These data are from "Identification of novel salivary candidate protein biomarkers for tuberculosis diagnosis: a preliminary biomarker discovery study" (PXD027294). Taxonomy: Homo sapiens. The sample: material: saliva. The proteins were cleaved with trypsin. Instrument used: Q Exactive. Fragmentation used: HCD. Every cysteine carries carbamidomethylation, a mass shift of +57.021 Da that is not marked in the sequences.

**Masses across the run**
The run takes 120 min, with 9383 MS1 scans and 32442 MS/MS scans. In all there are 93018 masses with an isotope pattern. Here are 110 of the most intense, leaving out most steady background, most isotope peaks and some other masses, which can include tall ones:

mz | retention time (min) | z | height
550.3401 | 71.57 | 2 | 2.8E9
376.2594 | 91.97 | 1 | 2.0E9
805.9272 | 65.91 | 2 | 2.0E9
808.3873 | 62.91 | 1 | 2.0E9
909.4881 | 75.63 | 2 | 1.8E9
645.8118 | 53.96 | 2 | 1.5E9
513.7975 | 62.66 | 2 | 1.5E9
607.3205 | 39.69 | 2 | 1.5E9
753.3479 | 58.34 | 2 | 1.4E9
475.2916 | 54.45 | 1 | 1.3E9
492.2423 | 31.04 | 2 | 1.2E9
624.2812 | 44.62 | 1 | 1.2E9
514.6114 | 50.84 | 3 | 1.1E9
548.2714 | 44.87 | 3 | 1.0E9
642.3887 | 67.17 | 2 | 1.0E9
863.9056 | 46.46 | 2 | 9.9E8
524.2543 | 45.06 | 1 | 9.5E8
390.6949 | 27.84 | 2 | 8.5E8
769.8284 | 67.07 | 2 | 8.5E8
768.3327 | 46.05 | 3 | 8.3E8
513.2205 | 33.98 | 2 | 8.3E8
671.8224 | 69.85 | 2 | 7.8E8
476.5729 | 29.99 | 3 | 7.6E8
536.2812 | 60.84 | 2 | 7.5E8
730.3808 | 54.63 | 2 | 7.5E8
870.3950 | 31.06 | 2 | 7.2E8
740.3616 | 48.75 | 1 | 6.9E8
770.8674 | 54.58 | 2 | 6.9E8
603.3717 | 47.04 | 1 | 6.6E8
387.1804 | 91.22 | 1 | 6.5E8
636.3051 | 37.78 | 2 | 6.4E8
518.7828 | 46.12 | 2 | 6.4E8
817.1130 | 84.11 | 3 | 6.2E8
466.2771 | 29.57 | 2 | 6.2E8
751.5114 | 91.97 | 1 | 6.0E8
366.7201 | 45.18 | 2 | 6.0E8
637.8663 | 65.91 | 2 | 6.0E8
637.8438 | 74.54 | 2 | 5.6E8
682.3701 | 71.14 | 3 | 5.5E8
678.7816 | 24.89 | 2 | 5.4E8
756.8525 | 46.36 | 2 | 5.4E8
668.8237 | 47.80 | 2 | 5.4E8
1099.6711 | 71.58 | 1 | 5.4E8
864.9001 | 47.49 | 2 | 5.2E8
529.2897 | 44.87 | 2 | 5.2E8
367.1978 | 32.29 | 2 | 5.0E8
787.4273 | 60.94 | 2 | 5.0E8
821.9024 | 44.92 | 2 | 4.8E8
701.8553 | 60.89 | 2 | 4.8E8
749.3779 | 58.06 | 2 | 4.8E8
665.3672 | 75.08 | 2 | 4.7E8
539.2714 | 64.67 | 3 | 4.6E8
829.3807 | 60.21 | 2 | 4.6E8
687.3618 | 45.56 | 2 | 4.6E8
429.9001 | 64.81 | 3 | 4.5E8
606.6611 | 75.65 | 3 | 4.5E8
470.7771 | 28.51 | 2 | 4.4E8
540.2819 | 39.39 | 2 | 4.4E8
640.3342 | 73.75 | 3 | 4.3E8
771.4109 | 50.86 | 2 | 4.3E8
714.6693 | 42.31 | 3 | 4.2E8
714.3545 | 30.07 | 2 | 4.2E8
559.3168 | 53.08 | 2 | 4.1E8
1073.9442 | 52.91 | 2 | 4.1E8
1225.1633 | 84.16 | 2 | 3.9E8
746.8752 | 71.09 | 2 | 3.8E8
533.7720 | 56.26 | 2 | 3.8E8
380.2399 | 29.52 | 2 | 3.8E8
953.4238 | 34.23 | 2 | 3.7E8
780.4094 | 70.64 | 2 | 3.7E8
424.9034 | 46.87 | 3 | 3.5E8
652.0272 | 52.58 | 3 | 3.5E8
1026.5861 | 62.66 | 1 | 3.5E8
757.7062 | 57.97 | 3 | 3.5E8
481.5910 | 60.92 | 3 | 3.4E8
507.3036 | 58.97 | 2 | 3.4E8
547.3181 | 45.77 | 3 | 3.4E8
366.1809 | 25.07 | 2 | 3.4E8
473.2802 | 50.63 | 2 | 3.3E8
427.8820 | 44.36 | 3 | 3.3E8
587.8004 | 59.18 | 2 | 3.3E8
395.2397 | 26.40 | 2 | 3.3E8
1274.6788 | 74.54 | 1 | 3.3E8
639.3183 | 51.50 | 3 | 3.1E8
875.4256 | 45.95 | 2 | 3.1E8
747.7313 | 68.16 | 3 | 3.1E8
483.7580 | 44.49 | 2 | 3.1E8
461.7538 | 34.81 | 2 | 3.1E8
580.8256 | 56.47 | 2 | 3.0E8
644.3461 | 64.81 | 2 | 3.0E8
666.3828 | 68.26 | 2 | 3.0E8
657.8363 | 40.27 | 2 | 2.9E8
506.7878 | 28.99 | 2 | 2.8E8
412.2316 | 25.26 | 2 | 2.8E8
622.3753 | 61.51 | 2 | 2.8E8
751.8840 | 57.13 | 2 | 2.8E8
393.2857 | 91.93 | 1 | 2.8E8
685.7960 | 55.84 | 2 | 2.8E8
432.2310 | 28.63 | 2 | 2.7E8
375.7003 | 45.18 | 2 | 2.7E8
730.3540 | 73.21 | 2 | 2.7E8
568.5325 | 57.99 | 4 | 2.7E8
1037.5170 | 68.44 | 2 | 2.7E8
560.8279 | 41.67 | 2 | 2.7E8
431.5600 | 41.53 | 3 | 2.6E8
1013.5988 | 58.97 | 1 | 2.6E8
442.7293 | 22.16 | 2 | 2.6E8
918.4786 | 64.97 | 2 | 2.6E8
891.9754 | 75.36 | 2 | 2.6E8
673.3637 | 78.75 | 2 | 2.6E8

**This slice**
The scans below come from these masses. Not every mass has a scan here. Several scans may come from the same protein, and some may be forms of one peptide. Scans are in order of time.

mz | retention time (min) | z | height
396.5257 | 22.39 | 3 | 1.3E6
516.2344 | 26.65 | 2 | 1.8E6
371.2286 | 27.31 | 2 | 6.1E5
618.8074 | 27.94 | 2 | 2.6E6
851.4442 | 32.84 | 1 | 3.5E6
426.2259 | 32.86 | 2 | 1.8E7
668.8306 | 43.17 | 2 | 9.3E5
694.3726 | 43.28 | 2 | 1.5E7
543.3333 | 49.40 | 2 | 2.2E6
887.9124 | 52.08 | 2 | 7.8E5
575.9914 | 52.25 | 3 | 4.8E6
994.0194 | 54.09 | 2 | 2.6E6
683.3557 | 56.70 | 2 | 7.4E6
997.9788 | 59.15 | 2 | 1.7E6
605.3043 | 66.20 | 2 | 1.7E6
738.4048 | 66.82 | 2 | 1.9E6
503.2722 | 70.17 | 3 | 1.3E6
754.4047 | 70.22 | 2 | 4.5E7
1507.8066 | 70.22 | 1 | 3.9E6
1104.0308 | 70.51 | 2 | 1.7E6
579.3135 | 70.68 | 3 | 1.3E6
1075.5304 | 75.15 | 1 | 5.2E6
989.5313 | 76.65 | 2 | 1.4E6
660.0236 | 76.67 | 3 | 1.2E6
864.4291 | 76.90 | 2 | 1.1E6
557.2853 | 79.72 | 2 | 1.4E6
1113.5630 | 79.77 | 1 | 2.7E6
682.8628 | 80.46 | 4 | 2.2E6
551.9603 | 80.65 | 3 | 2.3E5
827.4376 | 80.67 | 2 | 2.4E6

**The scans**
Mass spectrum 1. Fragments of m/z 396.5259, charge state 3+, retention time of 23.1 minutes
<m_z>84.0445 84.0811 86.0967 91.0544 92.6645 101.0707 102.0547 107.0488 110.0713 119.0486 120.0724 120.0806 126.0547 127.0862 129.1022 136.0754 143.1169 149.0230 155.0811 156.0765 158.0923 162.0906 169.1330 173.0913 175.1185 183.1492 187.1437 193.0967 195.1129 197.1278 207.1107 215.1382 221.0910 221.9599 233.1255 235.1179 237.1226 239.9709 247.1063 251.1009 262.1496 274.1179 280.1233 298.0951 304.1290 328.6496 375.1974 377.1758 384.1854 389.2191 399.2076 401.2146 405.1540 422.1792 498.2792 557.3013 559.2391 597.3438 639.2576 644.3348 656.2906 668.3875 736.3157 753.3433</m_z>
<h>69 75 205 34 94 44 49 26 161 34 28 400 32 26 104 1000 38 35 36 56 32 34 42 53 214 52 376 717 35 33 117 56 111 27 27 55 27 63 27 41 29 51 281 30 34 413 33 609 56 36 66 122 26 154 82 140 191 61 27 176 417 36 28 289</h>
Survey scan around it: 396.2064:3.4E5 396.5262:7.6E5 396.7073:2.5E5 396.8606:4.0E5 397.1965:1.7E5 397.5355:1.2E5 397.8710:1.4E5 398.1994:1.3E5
Peptide candidates: {"GYTLPPHCSR": "99%"}
Ions assigned: 175.1185 y1; 262.1496 y2; 422.1792 y3; 559.2391 y4; 280.1233 y4^2; 656.2906 y5; 328.6496 y5^2; 753.3433 y6; 377.1758 y6^2; 221.0910 b2; 158.0923 y1-NH3; 405.1540 y3-NH3; 736.3157 y6-NH3; 304.1290 b3-H2O; 193.0967 a2; 187.1437 int TL-CO; 195.1129 int PP; 197.1278 int TL-H2O; 215.1382 int TL; 235.1179 int PH; 298.0951 int HC; 86.0967 Imm-L/I; 110.0713 Imm-H; 136.0754 Imm-Y

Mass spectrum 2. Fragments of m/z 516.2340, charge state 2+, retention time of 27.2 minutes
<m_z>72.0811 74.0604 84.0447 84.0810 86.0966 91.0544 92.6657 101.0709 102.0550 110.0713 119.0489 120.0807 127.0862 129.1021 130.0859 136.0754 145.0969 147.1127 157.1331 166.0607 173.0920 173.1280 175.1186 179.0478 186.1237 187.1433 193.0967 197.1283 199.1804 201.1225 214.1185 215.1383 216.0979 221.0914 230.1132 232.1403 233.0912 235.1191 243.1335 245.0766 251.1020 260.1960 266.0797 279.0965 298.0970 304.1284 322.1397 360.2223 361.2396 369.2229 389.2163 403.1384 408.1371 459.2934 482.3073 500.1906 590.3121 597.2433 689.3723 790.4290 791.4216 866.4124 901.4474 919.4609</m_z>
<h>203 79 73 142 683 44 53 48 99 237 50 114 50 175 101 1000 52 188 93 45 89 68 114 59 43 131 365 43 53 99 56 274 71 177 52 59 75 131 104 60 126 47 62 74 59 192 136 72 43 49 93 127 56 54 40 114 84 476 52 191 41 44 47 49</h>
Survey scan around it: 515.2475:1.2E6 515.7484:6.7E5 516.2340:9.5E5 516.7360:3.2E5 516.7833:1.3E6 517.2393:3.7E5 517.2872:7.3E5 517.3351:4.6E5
Relative to scan 1, this peptide measures about 156.10 Da lighter. Recurring here: scan 1's b2. Shifted by that mass: that scan's y3 to 266.0797 (y2 here), y4 to 403.1384 (y3 here), y5 to 500.1906 (y4 here), y6 to 597.2433 (y5 here).
Peptide candidates: {"GYTLPPHCS": "99%"}
Ions assigned: 266.0797 y2; 403.1384 y3; 500.1906 y4; 597.2433 y5; 221.0914 b2; 322.1397 b3; 304.1284 b3-H2O; 193.0967 a2; 187.1433 int TL-CO; 197.1283 int TL-H2O; 215.1383 int TL; 235.1191 int PH; 298.0970 int HC; 74.0604 Imm-T; 86.0966 Imm-L/I; 110.0713 Imm-H; 136.0754 Imm-Y

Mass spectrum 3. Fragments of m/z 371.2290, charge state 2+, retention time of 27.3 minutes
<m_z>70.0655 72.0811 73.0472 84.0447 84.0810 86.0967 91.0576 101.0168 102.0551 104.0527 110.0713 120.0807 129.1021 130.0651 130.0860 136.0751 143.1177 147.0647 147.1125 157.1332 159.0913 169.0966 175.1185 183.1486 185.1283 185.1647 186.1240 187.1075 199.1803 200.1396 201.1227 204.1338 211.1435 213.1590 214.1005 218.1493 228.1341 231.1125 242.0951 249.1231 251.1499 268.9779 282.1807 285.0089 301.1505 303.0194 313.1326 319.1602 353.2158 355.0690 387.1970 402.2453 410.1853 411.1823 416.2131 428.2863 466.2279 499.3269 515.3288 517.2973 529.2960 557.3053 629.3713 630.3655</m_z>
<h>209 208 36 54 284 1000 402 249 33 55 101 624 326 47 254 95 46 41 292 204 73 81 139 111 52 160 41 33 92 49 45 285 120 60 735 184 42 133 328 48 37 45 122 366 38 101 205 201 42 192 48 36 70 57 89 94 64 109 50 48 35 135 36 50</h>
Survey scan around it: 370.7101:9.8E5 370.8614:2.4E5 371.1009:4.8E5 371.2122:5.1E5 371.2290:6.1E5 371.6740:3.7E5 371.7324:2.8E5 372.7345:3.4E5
Peptide candidates: {"VLLPDGK": "98%"}
Ions assigned: 147.1125 y1; 204.1338 y2; 319.1602 y3; 416.2131 y4; 529.2960 y5; 213.1590 b2; 129.1021 y1-H2O; 130.0860 y1-NH3; 186.1240 y2-H2O; 187.1075 y2-NH3; 301.1505 y3-H2O; 185.1647 a2; 70.0655 Imm-P; 72.0811 Imm-V; 84.0810 Imm-K-NH3; 86.0967 Imm-L/I

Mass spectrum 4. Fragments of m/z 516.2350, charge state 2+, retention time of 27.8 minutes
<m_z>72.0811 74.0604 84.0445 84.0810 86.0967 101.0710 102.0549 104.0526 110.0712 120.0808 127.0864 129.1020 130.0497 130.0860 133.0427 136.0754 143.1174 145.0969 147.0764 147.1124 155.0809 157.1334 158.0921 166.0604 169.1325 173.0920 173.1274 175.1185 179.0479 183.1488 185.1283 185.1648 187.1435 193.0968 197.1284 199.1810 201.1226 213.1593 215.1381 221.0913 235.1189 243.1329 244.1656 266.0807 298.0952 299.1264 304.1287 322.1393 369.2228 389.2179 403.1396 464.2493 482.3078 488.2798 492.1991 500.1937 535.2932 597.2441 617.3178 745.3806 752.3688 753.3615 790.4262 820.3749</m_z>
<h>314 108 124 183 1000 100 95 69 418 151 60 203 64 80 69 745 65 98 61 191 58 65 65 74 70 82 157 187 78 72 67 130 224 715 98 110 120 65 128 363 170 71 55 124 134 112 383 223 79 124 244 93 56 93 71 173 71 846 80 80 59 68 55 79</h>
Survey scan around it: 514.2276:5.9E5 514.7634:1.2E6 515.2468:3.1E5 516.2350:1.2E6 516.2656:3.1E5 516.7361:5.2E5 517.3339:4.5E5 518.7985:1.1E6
Same precursor as scan 2. The peaks in common include scan 2's b2, b3, y2, y3, y4 and y5.
Peptide candidates: {"GYTLPPHCS": "99%"}
Ions assigned: 266.0807 y2; 403.1396 y3; 500.1937 y4; 597.2441 y5; 299.1264 y5^2; 221.0913 b2; 322.1393 b3; 304.1287 b3-H2O; 193.0968 a2; 187.1435 int TL-CO; 197.1284 int TL-H2O; 215.1381 int TL; 235.1189 int PH; 298.0952 int HC; 492.1991 int PPHC; 74.0604 Imm-T; 86.0967 Imm-L/I; 110.0712 Imm-H; 133.0427 Imm-C(cam); 136.0754 Imm-Y

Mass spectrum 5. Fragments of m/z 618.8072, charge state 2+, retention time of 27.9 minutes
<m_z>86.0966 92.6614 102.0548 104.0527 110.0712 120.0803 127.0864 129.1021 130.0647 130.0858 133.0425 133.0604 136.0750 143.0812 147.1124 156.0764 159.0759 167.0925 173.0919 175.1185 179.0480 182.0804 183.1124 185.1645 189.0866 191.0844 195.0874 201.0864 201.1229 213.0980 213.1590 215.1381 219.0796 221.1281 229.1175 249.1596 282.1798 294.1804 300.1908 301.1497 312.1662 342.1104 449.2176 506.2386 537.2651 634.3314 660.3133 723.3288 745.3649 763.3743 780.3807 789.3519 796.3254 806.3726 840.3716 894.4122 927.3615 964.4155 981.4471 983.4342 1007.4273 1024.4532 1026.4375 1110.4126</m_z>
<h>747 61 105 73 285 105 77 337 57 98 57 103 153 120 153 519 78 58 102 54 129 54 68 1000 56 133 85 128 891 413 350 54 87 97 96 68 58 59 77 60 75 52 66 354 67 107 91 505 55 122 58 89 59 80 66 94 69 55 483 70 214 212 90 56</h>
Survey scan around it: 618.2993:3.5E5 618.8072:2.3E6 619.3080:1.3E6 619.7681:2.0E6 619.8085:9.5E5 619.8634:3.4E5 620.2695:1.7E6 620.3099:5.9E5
Peptide candidates: {"VISMEK[+43.0058]GGNMK": "40%", "[+43.0058]-VISMEKGGNMK": "15%", "another sequence or form": "45%"}
The peaks do not settle the modification site.
Ions assigned under the best match: 147.1124 y1; 449.2176 y4; 506.2386 y5; 806.3726 y7; 1024.4532 y9; 213.1590 b2; 300.1908 b3; 129.1021 y1-H2O; 130.0858 y1-NH3; 660.3133 y6-NH3; 789.3519 y7-NH3; 1007.4273 y9-NH3; 282.1798 b3-H2O; 185.1645 a2; 86.0966 Imm-L/I; 102.0548 Imm-E; 104.0527 Imm-M

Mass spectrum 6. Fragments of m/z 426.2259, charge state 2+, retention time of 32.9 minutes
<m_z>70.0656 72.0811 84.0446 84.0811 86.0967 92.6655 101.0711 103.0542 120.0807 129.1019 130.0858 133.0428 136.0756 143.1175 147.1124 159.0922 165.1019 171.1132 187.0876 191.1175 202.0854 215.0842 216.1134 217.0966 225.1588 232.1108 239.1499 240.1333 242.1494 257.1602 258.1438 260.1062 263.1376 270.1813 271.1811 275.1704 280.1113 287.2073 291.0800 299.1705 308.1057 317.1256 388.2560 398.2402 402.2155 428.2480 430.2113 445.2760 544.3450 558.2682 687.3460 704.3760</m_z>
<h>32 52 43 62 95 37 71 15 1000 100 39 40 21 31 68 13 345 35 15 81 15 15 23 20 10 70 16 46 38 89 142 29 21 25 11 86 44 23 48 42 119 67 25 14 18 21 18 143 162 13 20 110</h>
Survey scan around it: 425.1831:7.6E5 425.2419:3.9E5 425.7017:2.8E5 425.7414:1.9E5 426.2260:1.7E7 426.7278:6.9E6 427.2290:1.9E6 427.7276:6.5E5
Peptide candidates: {"FCVGLQK": "99%"}
Ions assigned: 147.1124 y1; 275.1704 y2; 388.2560 y3; 445.2760 y4; 544.3450 y5; 704.3760 y6; 308.1057 b2; 129.1019 y1-H2O; 130.0858 y1-NH3; 257.1602 y2-H2O; 258.1438 y2-NH3; 428.2480 y4-NH3; 687.3460 y6-NH3; 280.1113 a2; 143.1175 int GL-CO; 171.1132 int GL; 232.1108 int CV-CO; 242.1494 int LQ; 260.1062 int CV; 270.1813 int VGL; 299.1705 int GLQ; 317.1256 int CVG; 398.2402 int VGLQ; 430.2113 int CVGL; 72.0811 Imm-V; 84.0446 Imm-Q-NH3; 84.0811 Imm-K-NH3; 86.0967 Imm-L/I; 101.0711 Imm-Q; 120.0807 Imm-F; 133.0428 Imm-C(cam)

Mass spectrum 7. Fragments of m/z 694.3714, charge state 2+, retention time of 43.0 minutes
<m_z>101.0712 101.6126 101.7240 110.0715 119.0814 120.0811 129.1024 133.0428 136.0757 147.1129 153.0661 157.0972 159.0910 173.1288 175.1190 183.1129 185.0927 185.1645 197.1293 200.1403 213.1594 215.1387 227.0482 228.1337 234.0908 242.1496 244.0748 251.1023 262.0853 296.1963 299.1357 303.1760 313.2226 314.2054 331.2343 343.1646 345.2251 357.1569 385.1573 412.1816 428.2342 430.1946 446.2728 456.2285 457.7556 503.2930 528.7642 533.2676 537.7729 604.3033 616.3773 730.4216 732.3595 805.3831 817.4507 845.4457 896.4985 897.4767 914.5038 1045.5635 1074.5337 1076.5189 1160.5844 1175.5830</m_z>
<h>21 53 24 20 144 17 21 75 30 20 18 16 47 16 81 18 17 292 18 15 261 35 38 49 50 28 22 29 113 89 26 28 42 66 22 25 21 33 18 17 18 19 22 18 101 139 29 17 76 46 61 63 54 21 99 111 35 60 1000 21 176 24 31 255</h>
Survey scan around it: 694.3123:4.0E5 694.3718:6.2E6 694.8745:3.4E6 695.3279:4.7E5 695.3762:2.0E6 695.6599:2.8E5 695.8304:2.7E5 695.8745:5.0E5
Peptide candidates: {"VLTCPSNLGTGLR": "99%"}
Ions assigned: 175.1190 y1; 345.2251 y3; 446.2728 y4; 503.2930 y5; 616.3773 y6; 730.4216 y7; 817.4507 y8; 914.5038 y9; 457.7556 y9^2; 1074.5337 y10; 537.7729 y10^2; 1175.5830 y11; 213.1594 b2; 314.2054 b3; 896.4985 y9-H2O; 897.4767 y9-NH3; 528.7642 y10-H2O^2; 296.1963 b3-H2O; 456.2285 b4-H2O; 185.1645 a2; 157.0972 int PS-CO; 185.0927 int PS; 197.1293 int LT-H2O; 200.1403 int NL-CO; 215.1387 int LT; 228.1337 int NL; 234.0908 int TC-CO; 244.0748 int TC-H2O; 262.0853 int TC; 299.1357 int PSN; 133.0428 Imm-C(cam)

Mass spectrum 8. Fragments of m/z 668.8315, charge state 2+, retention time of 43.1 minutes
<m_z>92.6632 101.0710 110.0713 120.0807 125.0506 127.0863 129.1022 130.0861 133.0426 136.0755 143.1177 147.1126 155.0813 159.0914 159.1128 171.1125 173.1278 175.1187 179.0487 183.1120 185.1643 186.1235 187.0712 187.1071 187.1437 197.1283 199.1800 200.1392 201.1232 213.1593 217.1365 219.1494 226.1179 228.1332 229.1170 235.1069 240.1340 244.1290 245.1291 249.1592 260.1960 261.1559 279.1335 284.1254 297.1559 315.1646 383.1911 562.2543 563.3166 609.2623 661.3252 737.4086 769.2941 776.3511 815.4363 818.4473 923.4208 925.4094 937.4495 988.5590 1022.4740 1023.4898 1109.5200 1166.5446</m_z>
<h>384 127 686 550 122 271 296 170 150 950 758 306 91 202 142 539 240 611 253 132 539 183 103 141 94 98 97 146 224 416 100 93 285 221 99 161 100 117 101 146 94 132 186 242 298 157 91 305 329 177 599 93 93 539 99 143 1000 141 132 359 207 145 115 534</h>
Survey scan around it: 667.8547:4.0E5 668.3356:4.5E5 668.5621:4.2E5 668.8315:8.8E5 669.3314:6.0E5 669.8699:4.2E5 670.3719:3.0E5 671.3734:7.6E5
Peptide candidates: {"AVGSVFDVSNADR": "99%"}
Ions assigned: 175.1187 y1; 562.2543 y5; 661.3252 y6; 776.3511 y7; 923.4208 y8; 1109.5200 y10; 1166.5446 y11; 171.1125 b2; 228.1332 b3; 315.1646 b4; 297.1559 b4-H2O; 143.1177 a2; 200.1392 a3; 226.1179 int VGS-H2O; 244.1290 int VGS; 120.0807 Imm-F

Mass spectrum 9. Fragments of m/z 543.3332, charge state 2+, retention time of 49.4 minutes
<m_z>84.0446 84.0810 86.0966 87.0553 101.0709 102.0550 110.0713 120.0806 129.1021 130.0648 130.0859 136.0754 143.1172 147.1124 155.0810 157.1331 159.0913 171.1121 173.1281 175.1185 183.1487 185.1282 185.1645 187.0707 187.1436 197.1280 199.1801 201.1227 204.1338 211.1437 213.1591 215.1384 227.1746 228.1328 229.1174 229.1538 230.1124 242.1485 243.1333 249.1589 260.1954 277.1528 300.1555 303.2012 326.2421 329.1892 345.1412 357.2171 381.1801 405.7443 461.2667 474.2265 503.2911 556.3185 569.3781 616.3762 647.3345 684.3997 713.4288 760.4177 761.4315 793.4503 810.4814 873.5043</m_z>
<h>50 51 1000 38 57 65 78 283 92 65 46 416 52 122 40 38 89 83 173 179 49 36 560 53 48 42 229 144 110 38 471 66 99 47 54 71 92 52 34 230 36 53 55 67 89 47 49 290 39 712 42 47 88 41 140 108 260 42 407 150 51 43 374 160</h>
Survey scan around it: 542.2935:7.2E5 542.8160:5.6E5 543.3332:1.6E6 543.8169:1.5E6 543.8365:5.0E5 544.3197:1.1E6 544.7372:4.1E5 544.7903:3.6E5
Peptide candidates: {"LVLLGESAVGK": "99%"}
Ions assigned: 147.1124 y1; 204.1338 y2; 303.2012 y3; 461.2667 y5; 647.3345 y7; 760.4177 y8; 873.5043 y9; 213.1591 b2; 326.2421 b3; 129.1021 y1-H2O; 130.0859 y1-NH3; 185.1645 a2; 228.1328 int AVG; 300.1555 int LGE; 345.1412 int GESA; 84.0446 Imm-E-H2O; 84.0810 Imm-K-NH3; 86.0966 Imm-L/I; 102.0550 Imm-E

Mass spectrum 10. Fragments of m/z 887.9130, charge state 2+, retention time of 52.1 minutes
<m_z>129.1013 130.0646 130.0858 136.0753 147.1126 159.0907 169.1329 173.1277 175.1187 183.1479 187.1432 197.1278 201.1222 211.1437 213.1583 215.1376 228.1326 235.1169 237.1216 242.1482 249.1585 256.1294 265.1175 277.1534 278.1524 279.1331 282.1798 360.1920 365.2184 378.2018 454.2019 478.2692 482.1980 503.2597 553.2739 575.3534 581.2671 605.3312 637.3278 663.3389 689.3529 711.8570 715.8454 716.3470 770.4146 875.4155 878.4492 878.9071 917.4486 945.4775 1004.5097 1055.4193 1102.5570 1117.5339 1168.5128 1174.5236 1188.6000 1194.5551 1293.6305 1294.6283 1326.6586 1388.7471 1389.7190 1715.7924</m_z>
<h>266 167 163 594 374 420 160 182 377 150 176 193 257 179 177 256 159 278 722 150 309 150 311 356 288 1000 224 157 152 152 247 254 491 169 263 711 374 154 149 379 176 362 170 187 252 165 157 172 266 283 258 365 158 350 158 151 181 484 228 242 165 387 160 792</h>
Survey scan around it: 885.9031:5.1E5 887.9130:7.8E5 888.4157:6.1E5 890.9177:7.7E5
Peptide candidates: {"ASGEHVTDEEIESLMK": "99%"}
Ions assigned: 147.1126 y1; 278.1524 y2; 478.2692 y4; 1194.5551 y10; 1293.6305 y11; 715.8454 y12^2; 482.1980 b5; 581.2671 b6; 1055.4193 b10; 1168.5128 b11; 129.1013 y1-H2O; 130.0858 y1-NH3; 454.2019 a5; 553.2739 a6; 878.9071 p-H2O^2; 716.3470 y12^2 iso1; 1294.6283 y11 iso1

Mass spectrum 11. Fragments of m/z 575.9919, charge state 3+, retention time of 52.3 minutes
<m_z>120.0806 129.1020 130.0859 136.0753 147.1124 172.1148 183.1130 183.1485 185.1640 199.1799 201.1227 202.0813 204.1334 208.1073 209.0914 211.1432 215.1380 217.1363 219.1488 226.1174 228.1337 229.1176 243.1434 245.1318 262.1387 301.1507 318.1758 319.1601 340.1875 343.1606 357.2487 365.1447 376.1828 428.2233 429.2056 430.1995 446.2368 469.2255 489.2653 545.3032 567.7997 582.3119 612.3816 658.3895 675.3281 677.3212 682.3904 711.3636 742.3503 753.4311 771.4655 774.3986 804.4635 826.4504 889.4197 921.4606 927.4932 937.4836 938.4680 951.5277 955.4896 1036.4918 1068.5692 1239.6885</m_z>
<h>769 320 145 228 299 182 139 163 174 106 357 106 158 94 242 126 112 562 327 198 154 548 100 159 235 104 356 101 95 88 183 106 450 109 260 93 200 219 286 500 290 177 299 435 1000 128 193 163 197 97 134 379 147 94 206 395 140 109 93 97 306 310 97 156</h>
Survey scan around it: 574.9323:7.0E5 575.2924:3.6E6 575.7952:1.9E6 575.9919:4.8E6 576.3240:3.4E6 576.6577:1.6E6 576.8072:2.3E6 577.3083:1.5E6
Peptide candidates: {"MLNKPIEEIIVQNGK": "99%"}
Ions assigned: 147.1124 y1; 204.1334 y2; 318.1758 y3; 446.2368 y4; 545.3032 y5; 658.3895 y6; 771.4655 y7; 1239.6885 y11; 245.1318 b2; 826.4504 b7; 955.4896 b8; 1068.5692 b9; 129.1020 y1-H2O; 130.0859 y1-NH3; 301.1507 y3-NH3; 428.2233 y4-H2O; 429.2056 y4-NH3; 937.4836 b8-H2O; 938.4680 b8-NH3; 217.1363 a2; 927.4932 a8; 340.1875 int PIE; 469.2255 int PIEE; 582.3119 int PIEEI

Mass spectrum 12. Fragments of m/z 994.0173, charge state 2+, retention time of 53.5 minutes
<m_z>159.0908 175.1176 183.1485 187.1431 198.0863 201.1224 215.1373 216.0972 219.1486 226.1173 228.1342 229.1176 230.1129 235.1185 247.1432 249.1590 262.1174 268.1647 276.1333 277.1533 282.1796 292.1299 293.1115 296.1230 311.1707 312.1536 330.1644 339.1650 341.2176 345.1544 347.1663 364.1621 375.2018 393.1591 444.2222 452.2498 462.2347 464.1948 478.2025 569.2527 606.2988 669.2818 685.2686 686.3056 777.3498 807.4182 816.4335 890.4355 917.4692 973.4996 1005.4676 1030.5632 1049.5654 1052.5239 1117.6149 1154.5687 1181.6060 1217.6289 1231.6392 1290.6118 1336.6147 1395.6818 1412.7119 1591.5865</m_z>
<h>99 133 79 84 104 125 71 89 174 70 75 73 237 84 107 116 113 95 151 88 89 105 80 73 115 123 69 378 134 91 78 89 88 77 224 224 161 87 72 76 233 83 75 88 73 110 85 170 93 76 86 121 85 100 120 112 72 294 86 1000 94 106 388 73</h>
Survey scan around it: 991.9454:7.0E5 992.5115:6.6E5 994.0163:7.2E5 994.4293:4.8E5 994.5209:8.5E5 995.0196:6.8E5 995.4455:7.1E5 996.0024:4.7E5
Peptide candidates: {"VFQSLPHENKPLTLSNY": "99%"}
Ions assigned: 296.1230 y2; 807.4182 y7; 1049.5654 y9; 1412.7119 y12; 247.1432 b2; 375.2018 b3; 462.2347 b4; 1052.5239 b9; 1395.6818 y12-NH3; 444.2222 b4-H2O; 219.1486 a2

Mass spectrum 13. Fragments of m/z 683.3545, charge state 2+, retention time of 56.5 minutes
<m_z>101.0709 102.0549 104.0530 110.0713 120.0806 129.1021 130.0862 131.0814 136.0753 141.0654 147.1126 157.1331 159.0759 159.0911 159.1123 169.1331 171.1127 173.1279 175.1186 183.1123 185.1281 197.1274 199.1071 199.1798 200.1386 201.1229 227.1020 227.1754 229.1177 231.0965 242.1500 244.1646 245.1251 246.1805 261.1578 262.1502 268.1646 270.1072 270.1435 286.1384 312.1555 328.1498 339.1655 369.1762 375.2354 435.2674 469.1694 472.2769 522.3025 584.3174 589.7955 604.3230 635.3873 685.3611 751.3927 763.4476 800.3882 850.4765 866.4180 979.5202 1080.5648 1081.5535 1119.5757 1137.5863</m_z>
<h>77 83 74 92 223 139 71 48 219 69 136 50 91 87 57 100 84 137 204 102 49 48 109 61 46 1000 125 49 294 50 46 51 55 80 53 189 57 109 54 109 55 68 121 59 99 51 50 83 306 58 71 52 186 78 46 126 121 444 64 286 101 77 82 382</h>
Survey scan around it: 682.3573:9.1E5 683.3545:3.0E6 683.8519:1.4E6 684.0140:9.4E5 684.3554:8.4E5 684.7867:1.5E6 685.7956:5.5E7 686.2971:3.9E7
Peptide candidates: {"DLGTESQIFISR": "99%"}
Ions assigned: 175.1186 y1; 262.1502 y2; 375.2354 y3; 522.3025 y4; 635.3873 y5; 763.4476 y6; 850.4765 y7; 979.5202 y8; 1080.5648 y9; 1137.5863 y10; 229.1177 b2; 286.1384 b3; 245.1251 y2-NH3; 1119.5757 y10-H2O; 369.1762 b4-H2O; 201.1229 a2; 131.0814 int GT-CO; 141.0654 int GT-H2O; 159.0759 int GT; 171.1127 int LG; 231.0965 int TE; 242.1500 int QI; 261.1578 int IF; 101.0709 Imm-Q; 102.0549 Imm-E; 120.0806 Imm-F

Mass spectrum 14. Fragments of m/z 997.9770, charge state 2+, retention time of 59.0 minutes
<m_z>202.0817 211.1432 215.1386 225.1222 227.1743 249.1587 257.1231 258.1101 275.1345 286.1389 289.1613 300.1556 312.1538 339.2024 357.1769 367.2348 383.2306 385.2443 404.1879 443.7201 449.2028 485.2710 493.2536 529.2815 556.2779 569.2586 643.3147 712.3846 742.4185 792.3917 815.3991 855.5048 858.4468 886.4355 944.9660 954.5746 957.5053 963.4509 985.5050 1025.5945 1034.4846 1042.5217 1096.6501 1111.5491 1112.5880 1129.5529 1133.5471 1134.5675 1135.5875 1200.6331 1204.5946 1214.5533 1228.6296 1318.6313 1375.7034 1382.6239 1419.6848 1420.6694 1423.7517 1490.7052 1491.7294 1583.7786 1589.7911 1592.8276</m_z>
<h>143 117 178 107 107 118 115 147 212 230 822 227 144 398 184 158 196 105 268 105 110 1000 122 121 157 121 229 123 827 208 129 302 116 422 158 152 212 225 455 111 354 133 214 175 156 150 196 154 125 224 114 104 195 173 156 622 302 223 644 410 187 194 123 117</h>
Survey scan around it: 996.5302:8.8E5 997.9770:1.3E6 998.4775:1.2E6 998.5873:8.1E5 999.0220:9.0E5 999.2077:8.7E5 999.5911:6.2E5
Peptide candidates: {"RGTGGVDTAAVGSVFDVSNAD": "99%"}
Ions assigned: 643.3147 b7; 815.3991 b9; 886.4355 b10; 443.7201 b10^2; 985.5050 b11; 493.2536 b11^2; 1042.5217 b12; 1129.5529 b13; 1228.6296 b14; 1375.7034 b15; 1490.7052 b16; 1589.7911 b17; 1111.5491 b13-H2O; 556.2779 b13-H2O^2; 858.4468 a10; 957.5053 a11; 1200.6331 a14

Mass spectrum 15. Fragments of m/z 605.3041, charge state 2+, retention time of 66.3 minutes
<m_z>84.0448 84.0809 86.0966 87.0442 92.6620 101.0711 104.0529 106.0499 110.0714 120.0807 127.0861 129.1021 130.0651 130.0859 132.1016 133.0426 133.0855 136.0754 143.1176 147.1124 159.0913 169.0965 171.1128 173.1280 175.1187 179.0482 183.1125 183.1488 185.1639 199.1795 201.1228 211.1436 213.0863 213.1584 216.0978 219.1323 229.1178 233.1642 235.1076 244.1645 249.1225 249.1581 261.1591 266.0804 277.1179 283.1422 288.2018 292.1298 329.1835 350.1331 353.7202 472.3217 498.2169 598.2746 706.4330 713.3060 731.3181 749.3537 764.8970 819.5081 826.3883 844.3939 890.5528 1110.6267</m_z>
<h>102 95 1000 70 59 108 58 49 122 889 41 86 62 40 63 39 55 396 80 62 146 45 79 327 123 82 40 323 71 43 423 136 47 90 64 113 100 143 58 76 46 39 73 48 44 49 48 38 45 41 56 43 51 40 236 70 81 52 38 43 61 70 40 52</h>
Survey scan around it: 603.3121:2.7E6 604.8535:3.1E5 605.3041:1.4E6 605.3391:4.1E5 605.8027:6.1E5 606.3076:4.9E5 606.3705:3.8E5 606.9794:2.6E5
Compared with scan 13, the neutral mass is about 156.10 Da lighter. Shared peaks include scan 13's b2. Shifted by that mass: scan 13's y2 to 106.0499 (y1 here), y3 to 219.1323 (y2 here).
Peptide candidates: {"DLGTESQIFIS": "75%", "another sequence or form": "25%"}
Ions assigned: 106.0499 y1; 219.1323 y2; 229.1178 b2; 731.3181 b7; 844.3939 b8; 498.2169 b5-H2O; 713.3060 b7-H2O; 826.3883 b8-H2O; 201.1228 a2; 329.1835 int SQI; 84.0448 Imm-E-H2O; 86.0966 Imm-L/I; 101.0711 Imm-Q; 120.0807 Imm-F

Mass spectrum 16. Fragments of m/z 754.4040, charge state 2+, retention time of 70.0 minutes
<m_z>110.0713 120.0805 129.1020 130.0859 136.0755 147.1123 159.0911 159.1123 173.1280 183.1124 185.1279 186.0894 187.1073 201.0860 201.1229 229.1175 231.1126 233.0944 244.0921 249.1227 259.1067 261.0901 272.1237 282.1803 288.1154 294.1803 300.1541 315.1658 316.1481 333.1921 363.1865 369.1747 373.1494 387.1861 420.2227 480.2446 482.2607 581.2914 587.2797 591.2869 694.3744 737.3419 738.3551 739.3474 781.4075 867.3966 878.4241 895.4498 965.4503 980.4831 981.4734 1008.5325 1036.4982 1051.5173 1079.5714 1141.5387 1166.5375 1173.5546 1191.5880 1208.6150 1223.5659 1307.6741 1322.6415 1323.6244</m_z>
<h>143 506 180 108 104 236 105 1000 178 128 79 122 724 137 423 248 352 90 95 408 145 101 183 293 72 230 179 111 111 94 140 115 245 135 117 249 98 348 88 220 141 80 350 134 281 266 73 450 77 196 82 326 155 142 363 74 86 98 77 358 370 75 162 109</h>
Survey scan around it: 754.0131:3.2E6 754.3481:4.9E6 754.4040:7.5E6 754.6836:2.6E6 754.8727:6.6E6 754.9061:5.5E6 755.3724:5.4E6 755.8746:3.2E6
Peptide candidates: {"LSVEALNSLTGEFK": "99%"}
Ions assigned: 147.1123 y1; 294.1803 y2; 480.2446 y4; 581.2914 y5; 694.3744 y6; 781.4075 y7; 895.4498 y8; 1008.5325 y9; 1079.5714 y10; 1208.6150 y11; 1307.6741 y12; 201.1229 b2; 129.1020 y1-H2O; 130.0859 y1-NH3; 878.4241 y8-NH3; 1191.5880 y11-NH3; 183.1124 b2-H2O; 282.1803 b3-H2O; 482.2607 b5-H2O; 173.1280 a2; 300.1541 int VEA; 315.1658 int LNS; 316.1481 int SVE; 387.1861 int SVEA; 120.0805 Imm-F
Probable co-eluting peptide: SVVGDALEFGNSWK (2+), giving 187.1073 b2; 333.1921 y2; 420.2227 y3; 591.2869 y5; 738.3551 y6; 867.3966 y7; 980.4831 y8; 1051.5173 y9; 1166.5375 y10; 1223.5659 y11; 1322.6415 y12

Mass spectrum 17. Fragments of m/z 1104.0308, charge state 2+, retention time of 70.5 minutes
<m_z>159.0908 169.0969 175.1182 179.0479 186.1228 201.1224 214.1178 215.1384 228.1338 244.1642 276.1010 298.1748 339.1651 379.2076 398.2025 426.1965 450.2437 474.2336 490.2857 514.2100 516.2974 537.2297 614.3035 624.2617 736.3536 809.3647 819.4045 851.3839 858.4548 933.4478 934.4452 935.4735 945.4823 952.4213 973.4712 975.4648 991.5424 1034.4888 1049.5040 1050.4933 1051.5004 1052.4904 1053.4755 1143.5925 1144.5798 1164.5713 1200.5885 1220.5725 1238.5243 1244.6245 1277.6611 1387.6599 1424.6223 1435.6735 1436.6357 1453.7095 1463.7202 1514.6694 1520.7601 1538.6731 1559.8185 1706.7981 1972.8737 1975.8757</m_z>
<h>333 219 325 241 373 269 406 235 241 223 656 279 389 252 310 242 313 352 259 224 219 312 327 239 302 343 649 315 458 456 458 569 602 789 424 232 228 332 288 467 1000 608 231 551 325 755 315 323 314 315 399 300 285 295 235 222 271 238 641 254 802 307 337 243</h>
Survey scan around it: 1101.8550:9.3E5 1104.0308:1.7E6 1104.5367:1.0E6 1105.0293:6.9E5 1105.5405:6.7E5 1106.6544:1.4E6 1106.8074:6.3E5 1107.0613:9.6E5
Peptide candidates: {"IGLGCGEGGEIIVTDMDTIEK": "99%"}
Ions assigned: 490.2857 y4; 736.3536 y6; 851.3839 y7; 952.4213 y8; 1051.5004 y9; 1164.5713 y10; 1277.6611 y11; 1463.7202 y13; 1520.7601 y14; 1706.7981 y16; 1034.4888 y9-NH3; 1453.7095 b15-H2O; 228.1338 int GLG

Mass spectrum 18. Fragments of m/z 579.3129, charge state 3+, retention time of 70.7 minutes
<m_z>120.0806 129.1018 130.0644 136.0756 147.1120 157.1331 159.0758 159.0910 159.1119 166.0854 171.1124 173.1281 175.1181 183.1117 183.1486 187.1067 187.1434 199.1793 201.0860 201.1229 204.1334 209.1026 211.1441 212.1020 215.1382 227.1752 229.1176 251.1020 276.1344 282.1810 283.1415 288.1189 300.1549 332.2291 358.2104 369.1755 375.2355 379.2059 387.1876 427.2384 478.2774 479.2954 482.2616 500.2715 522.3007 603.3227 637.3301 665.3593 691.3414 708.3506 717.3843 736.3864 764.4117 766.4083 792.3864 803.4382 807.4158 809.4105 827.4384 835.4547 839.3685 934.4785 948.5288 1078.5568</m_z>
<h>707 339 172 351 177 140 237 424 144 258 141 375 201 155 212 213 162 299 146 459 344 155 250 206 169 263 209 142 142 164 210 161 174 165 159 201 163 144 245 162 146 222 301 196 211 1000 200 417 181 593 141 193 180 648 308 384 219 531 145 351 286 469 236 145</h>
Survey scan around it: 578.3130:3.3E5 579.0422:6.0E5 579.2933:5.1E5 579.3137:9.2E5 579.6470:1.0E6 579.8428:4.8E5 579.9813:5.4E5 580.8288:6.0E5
Peptide candidates: {"LSVEALNSLTGEFK[+43.0058]GK": "30%", "another sequence or form": "70%"}
Ions assigned: 147.1120 y1; 204.1334 y2; 375.2355 y3; 522.3007 y4; 809.4105 y7; 201.1229 b2; 500.2715 b5; 129.1018 y1-H2O; 187.1067 y2-NH3; 358.2104 y3-NH3; 691.3414 y6-NH3; 792.3864 y7-NH3; 183.1117 b2-H2O; 282.1810 b3-H2O; 482.2616 b5-H2O; 173.1281 a2; 288.1189 int TGE; 300.1549 int VEA; 387.1876 int SVEA; 120.0806 Imm-F

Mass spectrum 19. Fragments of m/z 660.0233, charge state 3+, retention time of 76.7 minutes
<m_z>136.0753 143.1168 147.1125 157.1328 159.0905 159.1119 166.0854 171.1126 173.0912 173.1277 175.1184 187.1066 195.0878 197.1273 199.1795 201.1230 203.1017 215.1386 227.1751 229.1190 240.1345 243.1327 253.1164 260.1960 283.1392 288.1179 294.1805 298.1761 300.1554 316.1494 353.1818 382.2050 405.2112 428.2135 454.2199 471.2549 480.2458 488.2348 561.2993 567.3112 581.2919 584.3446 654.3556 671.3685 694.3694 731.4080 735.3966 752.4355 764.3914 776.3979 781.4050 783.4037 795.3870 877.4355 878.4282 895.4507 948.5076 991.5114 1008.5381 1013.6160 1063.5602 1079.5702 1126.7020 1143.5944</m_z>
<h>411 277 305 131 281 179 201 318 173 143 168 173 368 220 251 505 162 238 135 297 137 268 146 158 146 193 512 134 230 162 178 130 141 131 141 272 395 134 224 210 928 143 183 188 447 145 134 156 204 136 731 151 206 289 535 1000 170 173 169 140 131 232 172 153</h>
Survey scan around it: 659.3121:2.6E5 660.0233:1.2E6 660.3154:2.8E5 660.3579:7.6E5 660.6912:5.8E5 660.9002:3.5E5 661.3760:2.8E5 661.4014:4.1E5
Compared with scan 16, the neutral mass is about 470.25 Da heavier. Recurring here: scan 16's y2, y4, y5, y6, y7, y8, y9 and y10. Shifted by that mass: that scan's b2 to 671.3685 (b6 here).
Peptide candidates: {"AVEK[+43.0058]LSVEALNSLTGEFK": "90%"}
Ions assigned: 147.1125 y1; 294.1805 y2; 480.2458 y4; 581.2919 y5; 694.3694 y6; 781.4050 y7; 895.4507 y8; 1008.5381 y9; 1079.5702 y10; 171.1126 b2; 300.1554 b3; 471.2549 b4; 584.3446 b5; 671.3685 b6; 405.2112 y3-H2O; 382.2050 y7-H2O^2; 877.4355 y8-H2O; 878.4282 y8-NH3; 991.5114 y9-NH3; 567.3112 b5-NH3; 752.4355 b7-H2O; 143.1168 a2; 159.1119 int SV-CO; 173.1277 int LS-CO; 187.1066 int SV; 197.1273 int LT-H2O; 201.1230 int LS; 215.1386 int LT; 229.1190 int VE; 288.1179 int TGE; 316.1494 int SVE; 428.2135 int EALN

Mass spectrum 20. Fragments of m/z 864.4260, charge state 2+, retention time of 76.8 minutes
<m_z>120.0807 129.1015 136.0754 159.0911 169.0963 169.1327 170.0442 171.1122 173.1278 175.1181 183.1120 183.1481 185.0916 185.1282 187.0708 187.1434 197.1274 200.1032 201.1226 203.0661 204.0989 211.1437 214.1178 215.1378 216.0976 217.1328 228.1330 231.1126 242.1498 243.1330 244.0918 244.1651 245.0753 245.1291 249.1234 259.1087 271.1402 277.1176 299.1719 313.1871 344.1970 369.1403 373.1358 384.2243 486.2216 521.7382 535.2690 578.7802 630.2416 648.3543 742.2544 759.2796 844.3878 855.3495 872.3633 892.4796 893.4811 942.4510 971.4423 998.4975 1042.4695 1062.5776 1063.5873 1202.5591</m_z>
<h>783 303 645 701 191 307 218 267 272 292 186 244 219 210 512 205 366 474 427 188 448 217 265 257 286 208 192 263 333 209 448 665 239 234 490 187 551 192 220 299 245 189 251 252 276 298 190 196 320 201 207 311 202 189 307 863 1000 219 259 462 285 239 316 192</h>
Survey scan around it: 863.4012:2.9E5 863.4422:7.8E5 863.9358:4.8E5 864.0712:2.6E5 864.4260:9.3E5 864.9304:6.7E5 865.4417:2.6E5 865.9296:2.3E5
Peptide candidates: {"NEEDAAELVALAQAVNA": "99%"}
Ions assigned: 204.0989 y2; 244.0918 b2; 373.1358 b3; 630.2416 b6; 759.2796 b7; 872.3633 b8; 971.4423 b9; 1042.4695 b10; 187.0708 y2-NH3; 742.2544 b7-NH3; 855.3495 b8-NH3; 216.0976 a2

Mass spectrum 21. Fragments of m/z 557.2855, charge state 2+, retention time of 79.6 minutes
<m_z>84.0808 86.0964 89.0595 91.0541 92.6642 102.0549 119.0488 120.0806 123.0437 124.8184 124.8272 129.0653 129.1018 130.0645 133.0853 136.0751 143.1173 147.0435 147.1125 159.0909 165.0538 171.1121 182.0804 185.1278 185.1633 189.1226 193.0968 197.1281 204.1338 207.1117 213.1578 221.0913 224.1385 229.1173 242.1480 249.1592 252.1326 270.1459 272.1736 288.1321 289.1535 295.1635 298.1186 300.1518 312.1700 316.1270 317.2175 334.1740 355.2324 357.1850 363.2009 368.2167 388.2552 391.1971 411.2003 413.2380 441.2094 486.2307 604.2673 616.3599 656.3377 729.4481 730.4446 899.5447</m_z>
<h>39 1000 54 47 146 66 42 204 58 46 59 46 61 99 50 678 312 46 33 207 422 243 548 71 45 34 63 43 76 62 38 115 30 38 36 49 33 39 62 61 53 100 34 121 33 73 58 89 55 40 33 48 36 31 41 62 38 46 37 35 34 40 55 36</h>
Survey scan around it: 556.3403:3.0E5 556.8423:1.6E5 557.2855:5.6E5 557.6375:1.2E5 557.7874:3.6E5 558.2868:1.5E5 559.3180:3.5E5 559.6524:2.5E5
Peptide candidates: {"GLEWIGYIY": "99%"}
Ions assigned: 182.0804 y1; 295.1635 y2; 171.1121 b2; 300.1518 b3; 486.2307 b4; 656.3377 b6; 143.1173 a2; 193.0968 int GY-CO; 221.0913 int GY; 288.1321 int EW-CO; 298.1186 int EW-H2O; 316.1270 int EW; 334.1740 int IGY; 86.0964 Imm-L/I; 102.0549 Imm-E; 136.0751 Imm-Y; 159.0909 Imm-W

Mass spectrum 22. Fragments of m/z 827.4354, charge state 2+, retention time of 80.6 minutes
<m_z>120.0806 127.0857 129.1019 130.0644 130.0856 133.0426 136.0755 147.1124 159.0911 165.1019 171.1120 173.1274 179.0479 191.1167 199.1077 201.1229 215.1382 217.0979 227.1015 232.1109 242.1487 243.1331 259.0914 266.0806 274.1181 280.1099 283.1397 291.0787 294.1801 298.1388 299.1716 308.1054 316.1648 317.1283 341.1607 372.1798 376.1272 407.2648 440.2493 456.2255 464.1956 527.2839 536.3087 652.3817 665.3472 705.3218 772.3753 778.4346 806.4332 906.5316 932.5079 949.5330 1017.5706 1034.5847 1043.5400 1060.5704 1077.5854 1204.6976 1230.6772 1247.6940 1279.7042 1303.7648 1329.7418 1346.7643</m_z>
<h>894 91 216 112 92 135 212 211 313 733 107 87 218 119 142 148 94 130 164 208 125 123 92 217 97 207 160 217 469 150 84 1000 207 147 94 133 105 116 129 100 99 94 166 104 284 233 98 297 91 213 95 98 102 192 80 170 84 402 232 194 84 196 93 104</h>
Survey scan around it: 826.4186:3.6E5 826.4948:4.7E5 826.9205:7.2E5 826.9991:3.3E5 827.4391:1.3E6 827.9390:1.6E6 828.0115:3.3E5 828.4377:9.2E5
Compared with scan 6, this peptide measures about 802.42 Da heavier. Shared peaks include scan 6's b2 and y1. Moved by the same mass: that scan's y2 to 1077.5854 (y8 here), y4 to 1247.6940 (y10 here), y5 to 1346.7643 (y11 here).
Peptide candidates: {"FCVGLQK[+43.0058]IEEIFK": "90%"}
Ions assigned: 147.1124 y1; 294.1801 y2; 407.2648 y3; 536.3087 y4; 665.3472 y5; 778.4346 y6; 949.5330 y7; 1077.5854 y8; 1247.6940 y10; 1346.7643 y11; 308.1054 b2; 464.1956 b4; 129.1019 y1-H2O; 130.0856 y1-NH3; 932.5079 y7-NH3; 1060.5704 y8-NH3; 1230.6772 y10-NH3; 1329.7418 y11-NH3; 280.1099 a2; 171.1120 int GL; 215.1382 int IE-CO; 242.1487 int LQ; 243.1331 int IE; 259.0914 int EE; 299.1716 int GLQ; 317.1283 int CVG; 120.0806 Imm-F; 133.0426 Imm-C(cam)

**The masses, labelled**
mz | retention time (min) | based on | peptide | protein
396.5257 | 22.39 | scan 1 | GYTLPPHCSR | CKM
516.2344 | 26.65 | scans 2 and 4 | GYTLPPHCS | CKM
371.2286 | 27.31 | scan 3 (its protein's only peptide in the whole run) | VLLPDGK | EGF (rests on one peptide)
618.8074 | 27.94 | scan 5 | VISMEK[+43.0058]GGNMK (only a guess) | CKM (or a close relative), if the peptide is right
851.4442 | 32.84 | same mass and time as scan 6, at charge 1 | FCVGLQK | CKM
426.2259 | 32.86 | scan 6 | FCVGLQK | CKM
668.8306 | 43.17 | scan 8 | AVGSVFDVSNADR | CKM
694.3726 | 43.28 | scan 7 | VLTCPSNLGTGLR | CKM
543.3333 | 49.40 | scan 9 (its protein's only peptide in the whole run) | LVLLGESAVGK | RAB5A (or a close relative) (rests on one peptide)
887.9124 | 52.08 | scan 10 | ASGEHVTDEEIESLMK | TNNC2
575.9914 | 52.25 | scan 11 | MLNKPIEEIIVQNGK | GDI2
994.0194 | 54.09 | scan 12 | VFQSLPHENKPLTLSNY | CSTB
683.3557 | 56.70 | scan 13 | DLGTESQIFISR | GDI2
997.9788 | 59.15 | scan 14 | RGTGGVDTAAVGSVFDVSNAD | CKM
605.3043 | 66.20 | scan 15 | DLGTESQIFIS (uncertain) | GDI2, if the peptide is right
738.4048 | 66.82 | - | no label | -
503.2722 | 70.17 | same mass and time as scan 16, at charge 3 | LSVEALNSLTGEFK | CKM
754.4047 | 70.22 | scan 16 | LSVEALNSLTGEFK | CKM
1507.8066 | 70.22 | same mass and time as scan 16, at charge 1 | LSVEALNSLTGEFK | CKM
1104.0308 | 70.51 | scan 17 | IGLGCGEGGEIIVTDMDTIEK | UBA1
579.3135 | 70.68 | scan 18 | LSVEALNSLTGEFK[+43.0058]GK (only a guess) | CKM, if the peptide is right
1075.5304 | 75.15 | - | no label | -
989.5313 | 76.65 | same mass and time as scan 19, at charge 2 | AVEK[+43.0058]LSVEALNSLTGEFK | CKM
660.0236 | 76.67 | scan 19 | AVEK[+43.0058]LSVEALNSLTGEFK | CKM
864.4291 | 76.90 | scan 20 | NEEDAAELVALAQAVNA | UBA1
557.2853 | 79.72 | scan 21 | GLEWIGYIY | IGHV4-31 (or a close relative)
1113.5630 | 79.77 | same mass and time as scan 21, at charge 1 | GLEWIGYIY | IGHV4-31 (or a close relative)
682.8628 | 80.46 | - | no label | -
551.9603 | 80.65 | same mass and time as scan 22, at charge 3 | FCVGLQK[+43.0058]IEEIFK | CKM
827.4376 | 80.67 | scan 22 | FCVGLQK[+43.0058]IEEIFK | CKM

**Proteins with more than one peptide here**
- Scans 1, 2, 4, 6, 7, 8, 14, 16, 19 and 22: 9 peptides of Creatine kinase M-type (CKM, P06732). These scans cover residues 139-148, 153-170, 253-265, 280-292 and 320-341 of its 381 residues. Scans 5 and 18 may belong here too.
- Scans 11 and 13: 2 peptides of Rab GDP dissociation inhibitor beta (GDI2, P50395). These scans cover residues 250-264 and 391-402 of its 445 residues. Scan 15 may belong here too.
- Scans 17 and 20: 2 peptides of Ubiquitin-like modifier-activating enzyme 1 (UBA1, P22314). These scans cover residues 351-367 and 490-510 of its 1058 residues.